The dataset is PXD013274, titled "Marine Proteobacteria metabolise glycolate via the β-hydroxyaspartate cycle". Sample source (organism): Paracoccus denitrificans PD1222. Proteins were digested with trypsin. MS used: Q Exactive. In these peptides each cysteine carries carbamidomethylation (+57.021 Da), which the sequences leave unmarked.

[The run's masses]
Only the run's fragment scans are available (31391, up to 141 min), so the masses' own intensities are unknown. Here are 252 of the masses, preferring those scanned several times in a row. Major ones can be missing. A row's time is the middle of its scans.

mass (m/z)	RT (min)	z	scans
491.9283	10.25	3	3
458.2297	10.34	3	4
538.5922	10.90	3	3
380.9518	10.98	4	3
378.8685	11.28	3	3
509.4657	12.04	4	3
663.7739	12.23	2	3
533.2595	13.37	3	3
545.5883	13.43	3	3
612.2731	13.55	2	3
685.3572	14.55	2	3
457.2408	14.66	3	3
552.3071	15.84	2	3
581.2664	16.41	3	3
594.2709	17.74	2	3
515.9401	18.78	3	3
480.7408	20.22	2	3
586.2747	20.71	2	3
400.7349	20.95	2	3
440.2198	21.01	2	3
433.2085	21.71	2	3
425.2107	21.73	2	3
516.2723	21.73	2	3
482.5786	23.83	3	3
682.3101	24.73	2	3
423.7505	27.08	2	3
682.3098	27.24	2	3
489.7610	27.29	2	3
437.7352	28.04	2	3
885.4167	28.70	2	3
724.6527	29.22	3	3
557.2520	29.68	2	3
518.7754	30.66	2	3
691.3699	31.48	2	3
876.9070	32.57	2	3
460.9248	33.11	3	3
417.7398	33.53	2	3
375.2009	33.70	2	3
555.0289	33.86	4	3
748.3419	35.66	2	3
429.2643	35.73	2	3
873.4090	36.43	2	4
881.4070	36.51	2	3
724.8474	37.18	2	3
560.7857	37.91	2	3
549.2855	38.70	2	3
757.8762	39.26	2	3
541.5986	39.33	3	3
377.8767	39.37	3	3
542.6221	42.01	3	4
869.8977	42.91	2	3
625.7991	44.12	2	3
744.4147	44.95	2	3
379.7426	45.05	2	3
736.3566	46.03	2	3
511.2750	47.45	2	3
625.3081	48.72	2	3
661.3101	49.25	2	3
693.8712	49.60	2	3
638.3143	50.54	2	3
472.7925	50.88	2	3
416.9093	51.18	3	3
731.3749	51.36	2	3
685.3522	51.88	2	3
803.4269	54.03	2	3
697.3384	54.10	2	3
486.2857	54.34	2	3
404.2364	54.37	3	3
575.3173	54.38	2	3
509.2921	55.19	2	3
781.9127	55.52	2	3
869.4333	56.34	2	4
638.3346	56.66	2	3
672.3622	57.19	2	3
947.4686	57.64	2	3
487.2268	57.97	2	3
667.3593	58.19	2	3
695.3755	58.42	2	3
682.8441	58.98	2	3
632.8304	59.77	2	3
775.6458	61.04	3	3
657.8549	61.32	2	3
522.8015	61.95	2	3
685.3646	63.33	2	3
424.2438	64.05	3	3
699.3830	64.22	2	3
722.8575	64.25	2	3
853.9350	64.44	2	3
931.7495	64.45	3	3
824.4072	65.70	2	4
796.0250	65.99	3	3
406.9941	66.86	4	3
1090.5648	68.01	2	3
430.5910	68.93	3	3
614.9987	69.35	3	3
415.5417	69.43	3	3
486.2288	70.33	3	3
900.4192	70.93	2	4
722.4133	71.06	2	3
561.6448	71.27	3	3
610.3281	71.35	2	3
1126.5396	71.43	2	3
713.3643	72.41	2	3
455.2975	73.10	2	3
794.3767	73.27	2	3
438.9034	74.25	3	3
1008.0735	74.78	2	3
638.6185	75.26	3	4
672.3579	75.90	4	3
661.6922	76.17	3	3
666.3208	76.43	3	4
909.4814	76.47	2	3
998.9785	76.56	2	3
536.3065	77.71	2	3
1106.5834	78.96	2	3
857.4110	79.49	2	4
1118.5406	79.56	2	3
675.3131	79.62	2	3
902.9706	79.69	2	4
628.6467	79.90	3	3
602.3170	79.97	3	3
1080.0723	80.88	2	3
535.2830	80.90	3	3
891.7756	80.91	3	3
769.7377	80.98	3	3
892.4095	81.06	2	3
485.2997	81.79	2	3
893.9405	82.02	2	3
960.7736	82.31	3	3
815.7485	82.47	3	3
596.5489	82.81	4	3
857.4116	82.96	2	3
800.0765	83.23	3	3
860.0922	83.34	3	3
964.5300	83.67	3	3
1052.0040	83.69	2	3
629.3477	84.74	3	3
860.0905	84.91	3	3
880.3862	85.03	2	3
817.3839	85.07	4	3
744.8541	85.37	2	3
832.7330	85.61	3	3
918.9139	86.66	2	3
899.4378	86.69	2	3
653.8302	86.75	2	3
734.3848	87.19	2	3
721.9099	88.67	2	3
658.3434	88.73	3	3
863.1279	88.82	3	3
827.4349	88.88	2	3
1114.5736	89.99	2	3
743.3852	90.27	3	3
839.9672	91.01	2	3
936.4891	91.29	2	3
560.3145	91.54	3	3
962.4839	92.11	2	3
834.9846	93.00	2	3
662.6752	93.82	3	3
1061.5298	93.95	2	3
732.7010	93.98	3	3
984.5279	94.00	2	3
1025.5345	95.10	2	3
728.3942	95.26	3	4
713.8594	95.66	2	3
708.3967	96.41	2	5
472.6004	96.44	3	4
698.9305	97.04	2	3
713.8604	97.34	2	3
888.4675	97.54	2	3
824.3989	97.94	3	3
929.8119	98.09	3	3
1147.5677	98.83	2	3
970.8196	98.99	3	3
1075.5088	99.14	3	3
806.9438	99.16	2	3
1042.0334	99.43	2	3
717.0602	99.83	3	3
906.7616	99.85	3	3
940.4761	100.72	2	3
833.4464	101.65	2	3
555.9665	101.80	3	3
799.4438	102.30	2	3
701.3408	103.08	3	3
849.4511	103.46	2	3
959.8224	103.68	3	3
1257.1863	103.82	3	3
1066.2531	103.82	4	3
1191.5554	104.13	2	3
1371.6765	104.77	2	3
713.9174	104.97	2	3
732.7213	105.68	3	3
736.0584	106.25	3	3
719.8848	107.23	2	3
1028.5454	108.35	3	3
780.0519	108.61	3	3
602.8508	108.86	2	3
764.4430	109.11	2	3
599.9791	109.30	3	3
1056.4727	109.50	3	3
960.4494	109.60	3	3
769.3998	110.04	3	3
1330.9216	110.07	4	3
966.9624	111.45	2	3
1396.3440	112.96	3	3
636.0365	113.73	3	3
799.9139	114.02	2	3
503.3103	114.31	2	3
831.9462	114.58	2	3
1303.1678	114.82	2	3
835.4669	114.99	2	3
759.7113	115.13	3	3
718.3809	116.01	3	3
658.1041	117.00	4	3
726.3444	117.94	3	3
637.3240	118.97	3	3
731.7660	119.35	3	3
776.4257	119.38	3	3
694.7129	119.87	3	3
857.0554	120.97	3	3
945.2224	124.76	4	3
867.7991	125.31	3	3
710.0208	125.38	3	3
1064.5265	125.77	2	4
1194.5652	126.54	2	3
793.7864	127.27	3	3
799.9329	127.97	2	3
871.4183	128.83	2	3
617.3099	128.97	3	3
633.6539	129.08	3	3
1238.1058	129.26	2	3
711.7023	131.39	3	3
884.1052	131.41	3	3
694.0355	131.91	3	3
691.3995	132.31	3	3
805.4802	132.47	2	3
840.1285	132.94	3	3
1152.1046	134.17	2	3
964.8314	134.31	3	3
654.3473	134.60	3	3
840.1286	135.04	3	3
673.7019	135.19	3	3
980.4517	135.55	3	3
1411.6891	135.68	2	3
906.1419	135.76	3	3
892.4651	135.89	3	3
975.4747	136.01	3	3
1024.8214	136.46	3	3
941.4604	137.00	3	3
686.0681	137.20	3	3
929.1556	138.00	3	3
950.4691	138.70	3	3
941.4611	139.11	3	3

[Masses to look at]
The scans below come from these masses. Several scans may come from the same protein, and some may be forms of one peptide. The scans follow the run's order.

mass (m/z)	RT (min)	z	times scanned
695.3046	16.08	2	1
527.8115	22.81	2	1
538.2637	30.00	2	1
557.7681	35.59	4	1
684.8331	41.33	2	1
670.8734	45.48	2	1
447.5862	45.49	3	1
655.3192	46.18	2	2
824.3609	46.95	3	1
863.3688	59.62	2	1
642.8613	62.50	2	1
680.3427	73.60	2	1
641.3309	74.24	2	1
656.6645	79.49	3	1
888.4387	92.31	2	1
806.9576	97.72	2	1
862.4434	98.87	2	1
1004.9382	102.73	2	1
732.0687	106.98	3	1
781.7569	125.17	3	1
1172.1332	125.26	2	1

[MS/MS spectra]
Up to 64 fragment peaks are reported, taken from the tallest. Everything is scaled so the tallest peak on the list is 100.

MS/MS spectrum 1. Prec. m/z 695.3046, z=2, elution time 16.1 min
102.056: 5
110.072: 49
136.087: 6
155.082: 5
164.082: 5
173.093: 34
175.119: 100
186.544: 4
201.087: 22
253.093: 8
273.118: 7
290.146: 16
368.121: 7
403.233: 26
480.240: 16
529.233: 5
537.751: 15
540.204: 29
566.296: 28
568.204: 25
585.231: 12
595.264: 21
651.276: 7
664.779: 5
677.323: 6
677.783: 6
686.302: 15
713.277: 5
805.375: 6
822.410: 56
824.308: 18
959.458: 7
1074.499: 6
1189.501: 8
Fragment matches:
ion	m/z
y1 +R	175.119
y2 +D	290.146
y3 +L	403.233
y4 +Y	566.296
y6 +QQ	822.410
y7 +H	959.458
y7^2	480.240
y8 +D	1074.499
y8^2	537.751
y9 +D	1189.501
y9^2	595.264
b2 +AE	201.087
b5 +DDH	568.204
b7 +QQ	824.308
y2-17	273.118
y5-17	677.323
y6-17	805.375
y8-17^2	529.233
y10-17^2	651.276
a2	173.093
a5	540.204
p-18^2	686.302
int(DH)	253.093
int(DDH)	368.121
imm. E	102.056
imm. H	110.072
Top candidate: AEDDHQQYLDR, probability 99%
Source protein: Peptide methionine sulfoxide reductase MsrA (msrA, A1AZN9)

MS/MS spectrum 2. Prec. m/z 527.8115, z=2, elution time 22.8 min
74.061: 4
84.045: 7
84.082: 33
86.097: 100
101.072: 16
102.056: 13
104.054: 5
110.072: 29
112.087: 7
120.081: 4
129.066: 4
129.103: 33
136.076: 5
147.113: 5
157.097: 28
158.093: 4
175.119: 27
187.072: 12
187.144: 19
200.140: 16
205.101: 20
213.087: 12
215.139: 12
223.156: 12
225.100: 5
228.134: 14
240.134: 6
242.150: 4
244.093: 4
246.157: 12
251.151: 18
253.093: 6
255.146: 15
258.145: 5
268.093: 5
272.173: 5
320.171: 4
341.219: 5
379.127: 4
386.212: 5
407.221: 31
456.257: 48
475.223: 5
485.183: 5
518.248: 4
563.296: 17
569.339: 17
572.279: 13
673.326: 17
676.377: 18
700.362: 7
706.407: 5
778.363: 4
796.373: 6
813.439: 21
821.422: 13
Fragment matches:
ion	m/z
y1 +R	175.119
y2 +P	272.173
y4 +QY	563.296
y5 +I	676.377
y6 +H	813.439
y6^2	407.221
y1-17	158.093
y2-17	255.146
imm. Q-17	84.045
imm. K-17	84.082
imm. L/I	86.097
imm. Q	101.072
imm. H	110.072
imm. R-17	112.087
imm. Y	136.076
Top candidate: KIHIQYPR, probability 99%
Source protein: Protein translocase subunit SecY (secY, A1B048)

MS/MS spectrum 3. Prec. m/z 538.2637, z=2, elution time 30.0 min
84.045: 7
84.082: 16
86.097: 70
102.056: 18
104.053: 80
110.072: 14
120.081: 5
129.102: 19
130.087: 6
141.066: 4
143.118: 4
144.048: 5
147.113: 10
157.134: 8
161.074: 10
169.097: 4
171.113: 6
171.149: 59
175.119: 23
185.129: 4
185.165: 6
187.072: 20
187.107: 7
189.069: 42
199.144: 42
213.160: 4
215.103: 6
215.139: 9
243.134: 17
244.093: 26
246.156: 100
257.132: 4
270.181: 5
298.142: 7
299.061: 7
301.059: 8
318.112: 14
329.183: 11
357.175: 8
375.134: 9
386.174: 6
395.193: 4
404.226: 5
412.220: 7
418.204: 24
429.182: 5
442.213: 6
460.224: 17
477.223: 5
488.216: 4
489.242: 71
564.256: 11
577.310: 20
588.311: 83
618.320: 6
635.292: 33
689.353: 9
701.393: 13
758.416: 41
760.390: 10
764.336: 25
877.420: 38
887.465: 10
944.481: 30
Fragment matches:
ion	m/z
y1 +R	175.119
y2 +A	246.156
y4 +GD	418.204
y5 +A	489.242
y6 +V	588.311
y7 +L	701.393
y8 +G	758.416
y9 +E	887.465
y10 +G	944.481
b2 +MG	189.069
b3 +E	318.112
b4 +G	375.134
b5 +L	488.216
a2	161.074
a5	460.224
int(GL-28)	143.118
int(GL)	171.113
int(LV-28)	185.165
int(GE)	187.072
int(LV)	213.160
int(GEG)	244.093
int(GLV)	270.181
int(GEGL)	357.175
imm. E-18	84.045
imm. L/I	86.097
imm. E	102.056
imm. M	104.053
Top candidate: MGEGLVAGDAR, probability 99%
Source protein: Glycine cleavage T protein (Aminomethyl transferase) (Pden_0731, A1AZZ9)

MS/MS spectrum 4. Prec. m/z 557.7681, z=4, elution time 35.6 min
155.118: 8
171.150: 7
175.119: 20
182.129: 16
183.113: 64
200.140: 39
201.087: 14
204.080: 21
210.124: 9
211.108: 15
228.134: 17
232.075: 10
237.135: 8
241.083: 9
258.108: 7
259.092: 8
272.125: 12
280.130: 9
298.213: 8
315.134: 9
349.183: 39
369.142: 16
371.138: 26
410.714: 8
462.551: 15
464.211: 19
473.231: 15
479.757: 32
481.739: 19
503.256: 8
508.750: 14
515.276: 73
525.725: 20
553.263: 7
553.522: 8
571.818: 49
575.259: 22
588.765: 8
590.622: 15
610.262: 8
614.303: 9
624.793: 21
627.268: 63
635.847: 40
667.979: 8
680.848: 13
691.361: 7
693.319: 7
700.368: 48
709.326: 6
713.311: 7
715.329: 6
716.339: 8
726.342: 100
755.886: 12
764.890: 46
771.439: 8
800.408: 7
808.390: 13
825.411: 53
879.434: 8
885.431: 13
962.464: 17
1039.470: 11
Fragment matches:
ion	m/z
y1 +R	175.119
y3 +SS	349.183
y4 +D	464.211
y5 +Y	627.268
y6 +V	726.342
y7 +V	825.411
y8 +H	962.464
y8^2	481.739
y12^2	680.848
y17^2	885.431
y17^3	590.622
y18^3 +A	614.303
b2 +QV	228.134
y7-17	808.390
b2-18	210.124
b2-17	211.108
b3-17	371.138
b8-18	713.311
b11-18^2	525.725
b12-18^2	575.259
b13-18^2	624.793
b14-18^2	693.319
a2	200.140
p-18^4	553.263
int(AE)	201.087
int(CA-28)	204.080
int(CA)	232.075
int(VH)	237.135
Top candidate: QVCAGGTGHAEVVHVVYDSSR, probability 99%
Source protein: Peptide methionine sulfoxide reductase MsrA (msrA, A1AZN9)

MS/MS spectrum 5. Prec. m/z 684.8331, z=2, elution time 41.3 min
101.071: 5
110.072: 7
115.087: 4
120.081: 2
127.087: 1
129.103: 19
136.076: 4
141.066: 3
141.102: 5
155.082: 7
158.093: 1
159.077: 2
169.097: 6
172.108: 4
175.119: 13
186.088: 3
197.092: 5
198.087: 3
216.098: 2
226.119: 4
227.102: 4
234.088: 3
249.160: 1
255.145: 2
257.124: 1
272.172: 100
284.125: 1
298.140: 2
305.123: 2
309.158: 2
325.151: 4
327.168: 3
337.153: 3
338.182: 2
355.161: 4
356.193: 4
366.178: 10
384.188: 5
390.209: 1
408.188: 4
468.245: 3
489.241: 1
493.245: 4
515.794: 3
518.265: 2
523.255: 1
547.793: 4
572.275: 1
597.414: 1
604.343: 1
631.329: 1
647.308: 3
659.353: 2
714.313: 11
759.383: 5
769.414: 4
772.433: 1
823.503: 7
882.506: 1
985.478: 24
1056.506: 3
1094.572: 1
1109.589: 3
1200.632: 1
Fragment matches:
ion	m/z
y1 +R	175.119
y2 +P	272.172
y5 +IMD	631.329
y7 +GA	759.383
y9 +PE	985.478
y9^2	493.245
y10 +A	1056.506
b2 +GT	159.077
b3 +G	216.098
b5 +PA	384.188
y1-17	158.093
y2-17	255.145
b2-18	141.066
b3-18	198.087
b5-18	366.178
a5	356.193
int(GP-28)	127.087
int(PA-28)	141.102
int(GP)	155.082
int(PA)	169.097
int(GPA)	226.119
int(PE)	227.102
int(PEG)	284.125
int(APE)	298.140
int(TGPA)	327.168
int(APEG)	355.161
int(PEGAI)	468.245
int(PAPEGA)	523.255
Top candidate: GTGPAPEGAIMDPR, probability 99%
Source protein: Glycine cleavage T protein (Aminomethyl transferase) (Pden_0731, A1AZZ9)

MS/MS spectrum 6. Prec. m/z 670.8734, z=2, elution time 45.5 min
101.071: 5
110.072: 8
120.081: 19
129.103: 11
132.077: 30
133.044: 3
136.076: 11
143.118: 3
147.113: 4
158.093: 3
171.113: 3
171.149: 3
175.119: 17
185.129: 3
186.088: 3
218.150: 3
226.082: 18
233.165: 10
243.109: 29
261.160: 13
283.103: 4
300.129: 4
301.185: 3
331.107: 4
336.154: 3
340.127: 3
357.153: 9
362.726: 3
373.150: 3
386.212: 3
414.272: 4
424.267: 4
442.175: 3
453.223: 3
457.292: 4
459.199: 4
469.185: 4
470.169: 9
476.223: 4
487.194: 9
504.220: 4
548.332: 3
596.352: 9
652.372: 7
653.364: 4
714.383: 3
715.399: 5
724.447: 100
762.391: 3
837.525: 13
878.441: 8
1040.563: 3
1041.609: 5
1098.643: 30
Fragment matches:
ion	m/z
y1 +K	147.113
y3 +PG	301.185
y4 +R	457.292
y7 +PGI	724.447
y7^2	362.726
y8 +I	837.525
y10 +GF	1041.609
y11 +G	1098.643
b2 +NQ	243.109
b3 +G	300.129
b4 +G	357.153
b5 +F	504.220
b10	1040.563
y1-18	129.103
b2-17	226.082
b3-17	283.103
b4-17	340.127
b5-17	487.194
a5	476.223
int(GI-28)	143.118
int(QG-28)	158.093
int(GI)	171.113
int(QG)	186.088
int(FI-28)	233.165
int(FI)	261.160
int(PGIR)	424.267
imm. Q	101.071
imm. F	120.081
Top candidate: NQGGFIPGIRPGK, probability 99%
Source protein: Protein translocase subunit SecY (secY, A1B048)

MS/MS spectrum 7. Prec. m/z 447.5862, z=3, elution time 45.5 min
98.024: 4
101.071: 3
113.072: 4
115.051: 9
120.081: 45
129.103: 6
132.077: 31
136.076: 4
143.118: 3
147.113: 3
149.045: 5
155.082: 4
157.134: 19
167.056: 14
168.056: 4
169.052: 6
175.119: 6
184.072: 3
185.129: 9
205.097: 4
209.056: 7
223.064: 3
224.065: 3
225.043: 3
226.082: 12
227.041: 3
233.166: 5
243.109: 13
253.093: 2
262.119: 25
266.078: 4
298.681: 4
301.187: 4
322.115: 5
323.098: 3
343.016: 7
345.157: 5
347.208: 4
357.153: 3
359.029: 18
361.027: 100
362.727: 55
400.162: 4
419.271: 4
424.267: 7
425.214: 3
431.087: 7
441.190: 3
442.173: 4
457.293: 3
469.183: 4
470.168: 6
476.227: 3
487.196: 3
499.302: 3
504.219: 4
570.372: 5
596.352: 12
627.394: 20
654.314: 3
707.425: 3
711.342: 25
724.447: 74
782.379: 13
The same neutral mass as scan 6, at another charge and at about the same time. Shared peaks include scan 6's b2, b4, b5, y1, y3, y4, y7 and y7^2.
Fragment matches:
ion	m/z
y1 +K	147.113
y3 +PG	301.187
y4 +R	457.293
y5 +I	570.372
y6 +G	627.394
y7 +P	724.447
y7^2	362.727
y8^2 +I	419.271
b2 +NQ	243.109
b4 +GG	357.153
b5 +F	504.219
y1-18	129.103
y7-17	707.425
b2-17	226.082
b5-17	487.196
a5	476.227
int(GGF)	262.119
int(PGIR)	424.267
imm. Q	101.071
imm. F	120.081
Top candidate: NQGGFIPGIRPGK, probability 99%
Source protein: Protein translocase subunit SecY (secY, A1B048)

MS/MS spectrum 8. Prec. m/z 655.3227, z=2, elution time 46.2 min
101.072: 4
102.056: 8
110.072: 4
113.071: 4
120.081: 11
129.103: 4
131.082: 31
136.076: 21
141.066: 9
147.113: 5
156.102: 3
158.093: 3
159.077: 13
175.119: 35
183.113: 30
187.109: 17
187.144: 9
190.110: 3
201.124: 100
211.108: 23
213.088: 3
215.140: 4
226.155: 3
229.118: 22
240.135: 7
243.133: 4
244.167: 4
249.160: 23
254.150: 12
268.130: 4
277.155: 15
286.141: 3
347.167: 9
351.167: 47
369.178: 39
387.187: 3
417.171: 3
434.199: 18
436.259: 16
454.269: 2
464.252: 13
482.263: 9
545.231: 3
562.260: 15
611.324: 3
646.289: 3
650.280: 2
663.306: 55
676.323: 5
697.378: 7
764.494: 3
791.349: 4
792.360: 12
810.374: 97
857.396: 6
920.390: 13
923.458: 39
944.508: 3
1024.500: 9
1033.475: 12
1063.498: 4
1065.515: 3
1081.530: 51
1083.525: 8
Fragment matches:
ion	m/z
y1 +R	175.119
y3 +GD	347.167
y4 +S	434.199
y5 +Q	562.260
y6 +T	663.306
y7 +F	810.374
y8 +L	923.458
y9 +T	1024.500
y10 +G	1081.530
b2 +EV	229.118
b3 +G	286.141
b4 +T	387.187
y1-17	158.093
y4-17	417.171
y5-17	545.231
y7-18	792.360
b2-18	211.108
b3-18	268.130
b4-18	369.178
b5-18	482.263
a1	102.056
a2	201.124
int(GT-28)	131.082
int(GT-18)	141.066
int(GT)	159.077
int(TL-28)	187.144
int(TL)	215.140
imm. Q	101.072
imm. F	120.081
Top candidate: EVGTLFTQSGDR, probability 99%
Source protein: Glycine cleavage T protein (Aminomethyl transferase) (Pden_0731, A1AZZ9)
Probably co-isolated: IYIEDGSDIER, 2+, precursor 655.32. Ions: b2 277.155, y6 676.323, y7 791.349, y8 920.390, y9 1033.475

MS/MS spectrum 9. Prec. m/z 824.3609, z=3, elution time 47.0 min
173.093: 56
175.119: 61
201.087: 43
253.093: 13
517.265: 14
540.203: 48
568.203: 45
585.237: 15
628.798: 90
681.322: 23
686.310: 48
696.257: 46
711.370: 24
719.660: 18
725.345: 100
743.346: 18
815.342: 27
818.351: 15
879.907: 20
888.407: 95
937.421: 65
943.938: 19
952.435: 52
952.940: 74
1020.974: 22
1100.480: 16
Relative to scan 1, this peptide measures about 1081.47 Da heavier. Shared peaks include scan 1's b2, b5 and y1. Moved by the same mass, divided by the ion's charge: scan 1's y7^2 to 1020.974 (y16^2 here).
Fragment matches:
ion	m/z
y1 +R	175.119
y6	725.345
y8 +PD	937.421
y10^2 +RY	628.798
y14^2	888.407
y15^2 +Q	952.435
y16^2 +H	1020.974
b2 +AE	201.087
b5 +DDH	568.203
b6 +Q	696.257
b9 +QYL	1100.480
b11^2 +DR	686.310
y14-17^2	879.907
y15-17^2	943.938
a2	173.093
a5	540.203
p-18^3	818.351
int(DH)	253.093
y15^2 isotope	952.940
Top candidate: AEDDHQQYLDRYPDGYCGLR, probability 99%
Source protein: Peptide methionine sulfoxide reductase MsrA (msrA, A1AZN9)

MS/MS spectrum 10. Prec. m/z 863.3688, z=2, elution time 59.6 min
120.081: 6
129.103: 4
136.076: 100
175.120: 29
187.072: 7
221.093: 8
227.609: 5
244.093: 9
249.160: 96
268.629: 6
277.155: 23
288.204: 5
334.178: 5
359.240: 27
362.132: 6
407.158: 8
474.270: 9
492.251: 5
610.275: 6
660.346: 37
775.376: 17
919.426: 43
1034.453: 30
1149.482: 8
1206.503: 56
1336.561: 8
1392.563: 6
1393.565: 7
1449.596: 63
Fragment matches:
ion	m/z
y1 +R	175.120
y2 +I	288.204
y3 +A	359.240
y4 +D	474.270
y5 +W	660.346
y6 +D	775.376
y8 +GS	919.426
y9 +D	1034.453
y10 +D	1149.482
y11 +G	1206.503
y13 +GE	1392.563
y14 +G	1449.596
b2 +LY	277.155
b3 +G	334.178
a2	249.160
int(GE)	187.072
int(YG)	221.093
int(GGE)	244.093
int(YGGE)	407.158
imm. Y	136.076
y13 isotope	1393.565
Top candidate: LYGGEGDDGSDWDAIR, probability 99%
Source protein: Glycine cleavage T protein (Aminomethyl transferase) (Pden_0731, A1AZZ9)

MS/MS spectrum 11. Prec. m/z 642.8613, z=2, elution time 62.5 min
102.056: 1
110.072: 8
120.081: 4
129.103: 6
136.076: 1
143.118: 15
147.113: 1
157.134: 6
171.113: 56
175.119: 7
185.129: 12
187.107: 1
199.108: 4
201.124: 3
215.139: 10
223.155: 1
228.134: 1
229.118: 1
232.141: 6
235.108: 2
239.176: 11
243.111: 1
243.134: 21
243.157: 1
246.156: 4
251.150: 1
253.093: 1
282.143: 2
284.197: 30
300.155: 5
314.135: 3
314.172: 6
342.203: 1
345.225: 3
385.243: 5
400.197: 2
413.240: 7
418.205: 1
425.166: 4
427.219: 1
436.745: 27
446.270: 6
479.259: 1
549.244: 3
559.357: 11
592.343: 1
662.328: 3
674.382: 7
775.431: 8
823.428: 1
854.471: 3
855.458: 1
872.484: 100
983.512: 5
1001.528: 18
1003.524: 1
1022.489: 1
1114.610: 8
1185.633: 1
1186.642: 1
Fragment matches:
ion	m/z
y1 +R	175.119
y2 +A	246.156
y3 +V	345.225
y4 +T	446.270
y5 +L	559.357
y6 +D	674.382
y7 +T	775.431
y8 +P	872.484
y8^2	436.745
y9 +E	1001.528
y10 +L	1114.610
b2 +VA	171.113
b3 +L	284.197
b4 +E	413.240
y8-18	854.471
y8-17	855.458
y9-18	983.512
a2	143.118
a4	385.243
int(AL-28)	157.134
int(AL)	185.129
int(PT)	199.108
int(TV)	201.124
int(LT)	215.139
int(DL)	229.118
int(LE)	243.134
int(PTD)	314.135
int(ALE)	314.172
int(PTDL)	427.219
imm. E	102.056
Top candidate: VALEPTDLTVAR, probability 99%
Source protein: Glycine cleavage T protein (Aminomethyl transferase) (Pden_0731, A1AZZ9)
Probably co-isolated: LLDHIKPDVVHIMADGR, 3+, precursor 643.68. Ions: y2 232.141, b3 342.203, y4 418.205, b4 479.259, y5 549.244, b5 592.343, y6 662.328

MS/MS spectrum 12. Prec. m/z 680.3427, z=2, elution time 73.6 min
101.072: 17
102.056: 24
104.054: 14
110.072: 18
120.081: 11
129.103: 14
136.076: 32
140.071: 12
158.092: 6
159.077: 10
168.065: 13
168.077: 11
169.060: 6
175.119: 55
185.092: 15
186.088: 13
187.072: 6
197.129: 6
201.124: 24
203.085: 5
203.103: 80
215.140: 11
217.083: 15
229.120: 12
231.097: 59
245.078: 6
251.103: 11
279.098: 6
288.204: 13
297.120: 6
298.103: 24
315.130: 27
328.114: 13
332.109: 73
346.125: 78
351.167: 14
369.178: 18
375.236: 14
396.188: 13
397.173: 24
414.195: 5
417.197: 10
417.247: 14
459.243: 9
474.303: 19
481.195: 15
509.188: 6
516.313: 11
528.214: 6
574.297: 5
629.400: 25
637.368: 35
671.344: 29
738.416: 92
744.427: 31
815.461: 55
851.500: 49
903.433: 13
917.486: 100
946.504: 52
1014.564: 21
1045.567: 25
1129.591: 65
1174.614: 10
Fragment matches:
ion	m/z
y1 +R	175.119
y3 +VT	375.236
y4 +V	474.303
y5 +Y	637.368
y6 +T	738.416
y7 +L	851.500
y8 +Y	1014.564
y9 +D	1129.591
b2 +TE	231.097
b3 +D	346.125
b4 +Y	509.188
y1-17	158.092
y7-18^2	417.247
b3-18	328.114
a2	203.103
a4	481.195
p-18^2	671.344
int(LT-18)	197.129
int(VT)	201.124
int(LT)	215.140
int(ED-28)	217.083
int(ED)	245.078
int(DY-28)	251.103
int(DY)	279.098
imm. E	102.056
imm. Y	136.076
Top candidate: TEDYLTYVVTR, probability 99%
Source protein: Protein translocase subunit SecY (secY, A1B048)
Probably co-isolated: QGEVMADIVLER, 2+, precursor 680.35. Ions: b2 186.088, b3 315.130, y4 516.313, y5 629.400, y6 744.427, y7 815.461, y8 946.504, y9 1045.567, y10 1174.614

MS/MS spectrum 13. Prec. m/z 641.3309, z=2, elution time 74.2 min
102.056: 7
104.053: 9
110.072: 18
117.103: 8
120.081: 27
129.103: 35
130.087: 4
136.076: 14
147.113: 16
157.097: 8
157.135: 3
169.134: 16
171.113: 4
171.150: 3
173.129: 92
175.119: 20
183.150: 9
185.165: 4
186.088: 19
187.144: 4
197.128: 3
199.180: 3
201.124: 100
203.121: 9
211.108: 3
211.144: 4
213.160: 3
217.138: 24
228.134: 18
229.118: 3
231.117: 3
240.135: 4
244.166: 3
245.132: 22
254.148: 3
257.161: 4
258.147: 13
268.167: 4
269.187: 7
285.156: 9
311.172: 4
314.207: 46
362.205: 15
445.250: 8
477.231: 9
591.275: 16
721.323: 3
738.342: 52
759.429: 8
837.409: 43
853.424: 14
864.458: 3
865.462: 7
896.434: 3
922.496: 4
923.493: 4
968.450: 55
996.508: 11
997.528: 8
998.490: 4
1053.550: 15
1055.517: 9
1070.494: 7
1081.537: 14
Fragment matches:
ion	m/z
y1 +K	147.113
y3 +SQ	362.205
y4 +D	477.231
y5 +N	591.275
y6 +F	738.342
y7 +V	837.409
y8 +M	968.450
y9 +I	1081.537
b2 +SL	201.124
b3 +I	314.207
b4 +M	445.250
y1-18	129.103
y1-17	130.087
y2-18	257.161
y2-17	258.147
y6-17	721.323
a2	173.129
int(MV-28)	203.121
int(IM-28)	217.138
int(MV)	231.117
int(IM)	245.132
imm. M	104.053
imm. F	120.081
Top candidate: SLIMVFNDSQK, probability 99%
Source protein: Peptide methionine sulfoxide reductase MsrA (msrA, A1AZN9)

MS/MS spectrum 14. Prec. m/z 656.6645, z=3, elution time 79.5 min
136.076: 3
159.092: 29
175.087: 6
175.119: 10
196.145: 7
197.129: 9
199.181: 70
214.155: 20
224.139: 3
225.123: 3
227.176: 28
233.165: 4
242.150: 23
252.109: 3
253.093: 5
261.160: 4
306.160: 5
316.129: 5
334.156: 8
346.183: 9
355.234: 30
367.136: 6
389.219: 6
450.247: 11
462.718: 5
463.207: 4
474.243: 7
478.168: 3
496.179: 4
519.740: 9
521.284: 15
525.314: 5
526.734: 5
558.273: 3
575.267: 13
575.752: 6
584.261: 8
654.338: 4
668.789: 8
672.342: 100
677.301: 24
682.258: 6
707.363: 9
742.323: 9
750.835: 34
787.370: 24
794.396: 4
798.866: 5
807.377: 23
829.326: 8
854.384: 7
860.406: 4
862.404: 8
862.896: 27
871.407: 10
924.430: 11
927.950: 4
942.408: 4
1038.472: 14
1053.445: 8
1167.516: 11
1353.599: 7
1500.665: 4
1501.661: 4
Fragment matches:
ion	m/z
y1 +R	175.119
y3 +GN	346.183
y4 +Q	474.243
y6 +PT	672.342
y7 +D	787.370
y8 +H	924.430
y8^2	462.718
y9 +N	1038.472
y9^2	519.740
y10 +E	1167.516
y10^2	584.261
y11 +W	1353.599
y11^2	677.301
y12 +F	1500.665
y12^2	750.835
y13^2 +I	807.377
y14^2 +Q	871.407
y15^2 +L	927.950
b2 +LL	227.176
b3 +Q	355.234
y6-18	654.338
y10-17^2	575.752
y11-17^2	668.789
y12-17^2	742.323
y13-17^2	798.866
y14-18^2	862.404
y14-17^2	862.896
a2	199.181
int(LQ-28)	214.155
int(IF-28)	233.165
int(LQ)	242.150
int(NH)	252.109
int(HD)	253.093
int(IF)	261.160
int(FW-28)	306.160
int(WE)	316.129
int(FW)	334.156
int(NHD)	367.136
int(QIF)	389.219
int(ENHD)	496.179
imm. W	159.092
y12 isotope	1501.661
Top candidate: LLQIFWENHDPTQGNR, probability 99%
Source protein: Peptide methionine sulfoxide reductase MsrA (msrA, A1AZN9)

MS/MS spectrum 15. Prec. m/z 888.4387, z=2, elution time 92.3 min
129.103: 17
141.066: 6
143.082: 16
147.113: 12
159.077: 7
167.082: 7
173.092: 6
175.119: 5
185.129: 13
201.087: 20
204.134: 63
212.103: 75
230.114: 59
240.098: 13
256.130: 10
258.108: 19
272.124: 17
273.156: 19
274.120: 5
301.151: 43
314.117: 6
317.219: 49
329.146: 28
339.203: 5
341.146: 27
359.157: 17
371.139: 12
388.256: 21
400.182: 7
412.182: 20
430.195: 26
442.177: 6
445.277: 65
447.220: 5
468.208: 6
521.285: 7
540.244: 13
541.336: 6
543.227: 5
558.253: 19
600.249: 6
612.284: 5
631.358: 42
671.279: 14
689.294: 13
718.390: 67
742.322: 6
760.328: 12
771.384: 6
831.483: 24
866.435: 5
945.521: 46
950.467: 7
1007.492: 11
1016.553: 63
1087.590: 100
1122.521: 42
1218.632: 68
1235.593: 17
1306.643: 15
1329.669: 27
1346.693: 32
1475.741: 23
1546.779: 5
Fragment matches:
ion	m/z
y1 +K	147.113
y2 +G	204.134
y3 +L	317.219
y4 +A	388.256
y5 +G	445.277
y6 +W	631.358
y7 +S	718.390
y9 +NL	945.521
y10 +A	1016.553
y11 +A	1087.590
y12 +M	1218.632
y13 +Q	1346.693
y14 +E	1475.741
y15 +A	1546.779
b2 +AS	159.077
b3 +A	230.114
b4 +A	301.151
b5 +E	430.195
b6 +Q	558.253
b7 +M	689.294
b8 +A	760.328
y1-18	129.103
y13-17	1329.669
b2-18	141.066
b3-18	212.103
b5-18	412.182
b6-18	540.244
b7-18	671.279
b8-18	742.322
a4	273.156
int(AA)	143.082
int(AE-28)	173.092
int(AL)	185.129
int(AE)	201.087
int(EQ-18)	240.098
int(EQ)	258.108
int(AAE)	272.124
int(SW)	274.120
int(AEQ)	329.146
int(SAAE)	359.157
int(AAEQ)	400.182
Top candidate: ASAAEQMAANLSWGALGK, probability 99%
Source protein: Protein translocase subunit SecY (secY, A1B048)

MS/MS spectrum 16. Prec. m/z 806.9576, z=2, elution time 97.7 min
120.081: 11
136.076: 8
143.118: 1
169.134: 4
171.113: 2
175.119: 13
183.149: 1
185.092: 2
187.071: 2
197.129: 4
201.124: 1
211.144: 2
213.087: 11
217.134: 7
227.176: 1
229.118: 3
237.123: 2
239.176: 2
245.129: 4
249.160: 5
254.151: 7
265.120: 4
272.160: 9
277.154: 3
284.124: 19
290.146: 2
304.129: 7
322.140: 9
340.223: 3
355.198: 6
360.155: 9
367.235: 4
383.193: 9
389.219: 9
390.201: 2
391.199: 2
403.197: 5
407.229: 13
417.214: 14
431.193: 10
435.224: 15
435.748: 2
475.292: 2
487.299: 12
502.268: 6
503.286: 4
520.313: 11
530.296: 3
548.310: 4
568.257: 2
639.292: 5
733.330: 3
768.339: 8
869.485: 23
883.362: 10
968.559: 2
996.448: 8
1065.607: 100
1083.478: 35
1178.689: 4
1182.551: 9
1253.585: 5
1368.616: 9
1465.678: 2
Fragment matches:
ion	m/z
y1 +R	175.119
y5	487.299
y9	869.485
y10 +V	968.559
y11 +P	1065.607
y12 +I	1178.689
b2 +LG	171.113
b3 +T	272.160
b4 +Y	435.224
b5 +I	548.310
b3-18	254.151
b4-18	417.214
b5-18	530.296
a2	143.118
a4	407.229
a5	520.313
int(PV-28)	169.134
int(IP-28)	183.149
int(PV)	197.129
int(ID-28)	201.124
int(IP)	211.144
int(ID)	229.118
int(TY-28)	237.123
int(YI-28)	249.160
int(TY)	265.120
int(YI)	277.154
int(GTY-18)	304.129
int(GTY)	322.140
int(VPGI)	367.235
int(PGID)	383.193
imm. Y	136.076
Top candidate: LGTYIPVPGIDGAALR, probability 99%
Source protein: Protein translocase subunit SecY (secY, A1B048)
Probably co-isolated: FPDAVSLDEAMFDR, 2+, precursor 806.87. Ions: b2 245.129, y2 290.146, b3 360.155, b4 431.193, y4 568.257, y5 639.292, y6 768.339, y7 883.362, y8 996.448, y9 1083.478, y10 1182.551, y11 1253.585, y12 1368.616

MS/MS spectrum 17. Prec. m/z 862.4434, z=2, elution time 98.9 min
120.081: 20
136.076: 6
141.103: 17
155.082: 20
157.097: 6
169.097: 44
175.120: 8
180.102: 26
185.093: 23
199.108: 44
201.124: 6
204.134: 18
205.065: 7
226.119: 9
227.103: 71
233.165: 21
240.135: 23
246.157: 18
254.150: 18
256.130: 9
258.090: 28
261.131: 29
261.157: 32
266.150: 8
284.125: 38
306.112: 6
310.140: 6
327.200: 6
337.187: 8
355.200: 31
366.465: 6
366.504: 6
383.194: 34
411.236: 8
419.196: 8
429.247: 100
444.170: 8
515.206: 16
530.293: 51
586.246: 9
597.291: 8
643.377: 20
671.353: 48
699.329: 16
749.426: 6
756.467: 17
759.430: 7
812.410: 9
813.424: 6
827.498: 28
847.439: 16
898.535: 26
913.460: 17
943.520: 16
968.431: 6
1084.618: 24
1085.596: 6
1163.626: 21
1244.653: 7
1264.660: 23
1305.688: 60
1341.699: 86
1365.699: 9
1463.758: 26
Fragment matches:
ion	m/z
y2 +GK	204.134
y4 +PQ	429.247
y5 +T	530.293
y6 +L	643.377
y7 +L	756.467
y8 +A	827.498
y9 +A	898.535
y10 +W	1084.618
y11 +C	1244.653
y12 +P	1341.699
y12^2	671.353
b2 +VG	157.097
b3 +P	254.150
b4 +E	383.194
b9	968.431
y4-18	411.236
a4	355.200
int(GPE)	284.125
int(PCW)	444.170
int(PCWA)	515.206
int(PCWAA)	586.246
int(PCWAAL)	699.329
Top candidate: VGPEPCWAALLTPQGK, probability 99%
Source protein: Glycine cleavage T protein (Aminomethyl transferase) (Pden_0731, A1AZZ9)

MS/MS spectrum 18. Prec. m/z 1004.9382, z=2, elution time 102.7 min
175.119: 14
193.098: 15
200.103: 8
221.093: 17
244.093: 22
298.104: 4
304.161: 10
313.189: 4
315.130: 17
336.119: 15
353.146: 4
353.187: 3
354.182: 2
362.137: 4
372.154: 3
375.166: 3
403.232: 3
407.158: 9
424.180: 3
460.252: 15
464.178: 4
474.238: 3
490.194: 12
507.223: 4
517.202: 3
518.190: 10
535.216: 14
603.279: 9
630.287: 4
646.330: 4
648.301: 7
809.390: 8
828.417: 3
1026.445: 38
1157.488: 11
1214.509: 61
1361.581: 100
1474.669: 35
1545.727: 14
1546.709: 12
Fragment matches:
ion	m/z
y1 +R	175.119
y2 +E	304.161
y3 +V	403.232
y4 +G	460.252
y5 +W	646.330
y6 +Y	809.390
y8 +GC	1026.445
y9 +M	1157.488
y10 +G	1214.509
y11 +F	1361.581
y12 +I	1474.669
b2 +GY	221.093
b3 +D	336.119
b4 +Q	464.178
b5 +A	535.216
b6 +I	648.301
b5-18	517.202
b5-17	518.190
b6-18	630.287
a2	193.098
a5	507.223
int(QA)	200.103
int(DQ)	244.093
int(QAI)	313.189
int(DQA)	315.130
int(YDQ)	407.158
Top candidate: GYDQAIFGMGCYWGVER, probability 99%
Source protein: Peptide methionine sulfoxide reductase MsrA (msrA, A1AZN9)

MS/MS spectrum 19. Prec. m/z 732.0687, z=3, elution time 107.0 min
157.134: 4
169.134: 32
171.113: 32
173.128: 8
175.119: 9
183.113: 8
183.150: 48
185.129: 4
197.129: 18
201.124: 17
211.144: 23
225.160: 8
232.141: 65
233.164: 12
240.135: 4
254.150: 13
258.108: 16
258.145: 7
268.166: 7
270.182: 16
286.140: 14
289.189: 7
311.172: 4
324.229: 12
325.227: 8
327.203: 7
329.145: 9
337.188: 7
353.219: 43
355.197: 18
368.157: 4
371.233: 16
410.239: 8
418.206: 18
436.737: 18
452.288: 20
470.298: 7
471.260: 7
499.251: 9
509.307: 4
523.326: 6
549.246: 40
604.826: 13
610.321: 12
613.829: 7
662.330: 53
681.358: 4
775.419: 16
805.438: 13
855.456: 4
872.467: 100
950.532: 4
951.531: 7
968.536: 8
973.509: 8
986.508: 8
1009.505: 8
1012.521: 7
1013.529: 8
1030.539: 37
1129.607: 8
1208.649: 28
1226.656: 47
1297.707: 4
Fragment matches:
ion	m/z
y1 +R	175.119
y2 +G	232.141
y4 +AD	418.206
y5 +M	549.246
y6 +L	662.330
y7 +I	775.419
y8 +P	872.467
y8^2	436.737
y9 +T	973.509
y10 +G	1030.539
y11 +V	1129.607
y12 +P	1226.656
y12^2	613.829
y13 +A	1297.707
b2 +GL	171.113
b3 +V	270.182
b4 +T	371.233
b5 +V	470.298
b11	968.536
y10-18	1012.521
y12-18	1208.649
y12-18^2	604.826
b4-18	353.219
b5-18	452.288
b6-18	509.307
b11-18	950.532
int(PV-28)	169.134
int(VT-28)	173.128
int(VT-18)	183.113
int(PI-28)	183.150
int(PV)	197.129
int(VT)	201.124
int(PI)	211.144
int(AAP)	240.135
int(PVG)	254.150
int(EGA)	258.108
int(TVG)	258.145
int(APV)	268.166
int(PIL)	324.229
int(EGAA)	329.145
int(PVGT)	355.197
y10-18 isotope	1013.529
Top candidate: GLVTVGIEGAAPVGTPILMADGR, probability 99%
Source protein: Glycine cleavage T protein (Aminomethyl transferase) (Pden_0731, A1AZZ9)

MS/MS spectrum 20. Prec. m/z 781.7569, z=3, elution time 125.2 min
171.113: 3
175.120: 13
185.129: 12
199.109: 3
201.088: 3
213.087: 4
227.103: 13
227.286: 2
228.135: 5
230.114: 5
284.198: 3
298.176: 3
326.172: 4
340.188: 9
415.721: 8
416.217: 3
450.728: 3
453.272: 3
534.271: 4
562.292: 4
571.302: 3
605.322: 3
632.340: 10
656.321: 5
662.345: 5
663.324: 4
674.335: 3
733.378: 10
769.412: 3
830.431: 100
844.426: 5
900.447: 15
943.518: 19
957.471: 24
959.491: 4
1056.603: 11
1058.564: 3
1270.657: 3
Fragment matches:
ion	m/z
y1 +R	175.120
y4 +PFW	605.322
y5 +G	662.345
y6 +A	733.378
y7 +P	830.431
y7^2	415.721
y8 +L	943.518
y9 +I	1056.603
b2 +LA	185.129
b3 +V	284.198
b6 +QGY	632.340
b8 +PD	844.426
b10 +IT	1058.564
int(AV)	171.113
int(PD)	213.087
int(VQ)	228.135
int(TQ)	230.114
int(PDI)	326.172
int(PAGPFW)	656.321
Top candidate: LAVQGYPDITTQILPAGPFWR, probability 99%
Source protein: Peptide methionine sulfoxide reductase MsrA (msrA, A1AZN9)

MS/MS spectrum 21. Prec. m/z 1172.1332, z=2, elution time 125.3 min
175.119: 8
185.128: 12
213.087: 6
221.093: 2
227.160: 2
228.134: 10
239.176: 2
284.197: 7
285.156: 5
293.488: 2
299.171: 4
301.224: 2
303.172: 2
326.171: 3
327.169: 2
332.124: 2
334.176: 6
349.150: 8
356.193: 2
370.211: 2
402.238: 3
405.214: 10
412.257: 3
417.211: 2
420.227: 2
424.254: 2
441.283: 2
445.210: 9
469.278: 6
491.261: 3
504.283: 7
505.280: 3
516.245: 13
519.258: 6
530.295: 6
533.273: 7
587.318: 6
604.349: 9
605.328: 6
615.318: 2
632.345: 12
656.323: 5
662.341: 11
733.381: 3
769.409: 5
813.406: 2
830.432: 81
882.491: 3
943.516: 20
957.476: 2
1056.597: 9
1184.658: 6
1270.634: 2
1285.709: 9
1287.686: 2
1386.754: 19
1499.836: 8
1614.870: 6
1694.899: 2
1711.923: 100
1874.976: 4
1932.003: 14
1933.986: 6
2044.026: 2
The same neutral mass as scan 20, in a different charge state and at about the same time. Shared peaks include scan 20's b3, b6, y1, y5, y6, y7, y8 and y9.
Fragment matches:
ion	m/z
y1 +R	175.119
y5	662.341
y6 +A	733.381
y7 +P	830.432
y8 +L	943.516
y9 +I	1056.597
y10 +Q	1184.658
y11 +T	1285.709
y12 +T	1386.754
y13 +I	1499.836
y14 +D	1614.870
y15 +P	1711.923
y16 +Y	1874.976
y17 +G	1932.003
b2 +LA	185.128
b3 +V	284.197
b4 +Q	412.257
b5 +G	469.278
b6 +Y	632.345
y7-17	813.406
y15-17	1694.899
b6-17	615.318
b12-17	1270.634
a5	441.283
a6	604.349
int(PD)	213.087
int(GY)	221.093
int(VQ)	228.134
int(VQG)	285.156
int(AVQ)	299.171
int(PDI)	326.171
int(QGY)	349.150
int(AVQG)	356.193
int(PDITTQ)	656.323
Top candidate: LAVQGYPDITTQILPAGPFWR, probability 99%
Source protein: Peptide methionine sulfoxide reductase MsrA (msrA, A1AZN9)

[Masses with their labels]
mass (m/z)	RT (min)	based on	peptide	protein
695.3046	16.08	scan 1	AEDDHQQYLDR	msrA
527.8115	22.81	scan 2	KIHIQYPR	secY
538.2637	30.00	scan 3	MGEGLVAGDAR	Glycine cleavage T protein (Aminomethyl transferase) (A1AZZ9)
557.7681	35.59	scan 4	QVCAGGTGHAEVVHVVYDSSR	msrA
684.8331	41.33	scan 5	GTGPAPEGAIMDPR	Glycine cleavage T protein (Aminomethyl transferase) (A1AZZ9)
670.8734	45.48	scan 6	NQGGFIPGIRPGK	secY
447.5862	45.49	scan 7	NQGGFIPGIRPGK	secY
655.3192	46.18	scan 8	EVGTLFTQSGDR	Glycine cleavage T protein (Aminomethyl transferase) (A1AZZ9)
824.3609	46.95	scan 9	AEDDHQQYLDRYPDGYCGLR	msrA
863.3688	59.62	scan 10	LYGGEGDDGSDWDAIR	Glycine cleavage T protein (Aminomethyl transferase) (A1AZZ9)
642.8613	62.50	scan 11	VALEPTDLTVAR	Glycine cleavage T protein (Aminomethyl transferase) (A1AZZ9)
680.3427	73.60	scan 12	TEDYLTYVVTR	secY
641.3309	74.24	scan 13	SLIMVFNDSQK	msrA
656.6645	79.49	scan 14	LLQIFWENHDPTQGNR	msrA
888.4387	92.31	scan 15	ASAAEQMAANLSWGALGK	secY
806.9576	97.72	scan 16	LGTYIPVPGIDGAALR	secY
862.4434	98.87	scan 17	VGPEPCWAALLTPQGK	Glycine cleavage T protein (Aminomethyl transferase) (A1AZZ9)
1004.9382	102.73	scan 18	GYDQAIFGMGCYWGVER	msrA
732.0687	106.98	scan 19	GLVTVGIEGAAPVGTPILMADGR	Glycine cleavage T protein (Aminomethyl transferase) (A1AZZ9)
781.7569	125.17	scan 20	LAVQGYPDITTQILPAGPFWR	msrA
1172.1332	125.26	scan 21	LAVQGYPDITTQILPAGPFWR	msrA

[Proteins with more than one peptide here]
- Scans 1, 4, 9, 13, 14, 18, 20 and 21: 7 peptides of Peptide methionine sulfoxide reductase MsrA (msrA, A1AZN9). These scans cover residues 20-36, 63-83, 89-104, 115-125 and 139-179 of its 194 residues.
- Scans 2, 6, 7, 12, 15 and 16: 5 peptides of Protein translocase subunit SecY (secY, A1B048). These scans cover residues 2-19, 39-54, 243-250, 348-360 and 362-372 of its 457 residues.
- Scans 3, 5, 8, 10, 11, 17 and 19: 7 peptides of Glycine cleavage T protein (Aminomethyl transferase) (Pden_0731, A1AZZ9). These scans cover residues 24-39, 78-103, 111-126, 181-215 and 225-235 of its 238 residues.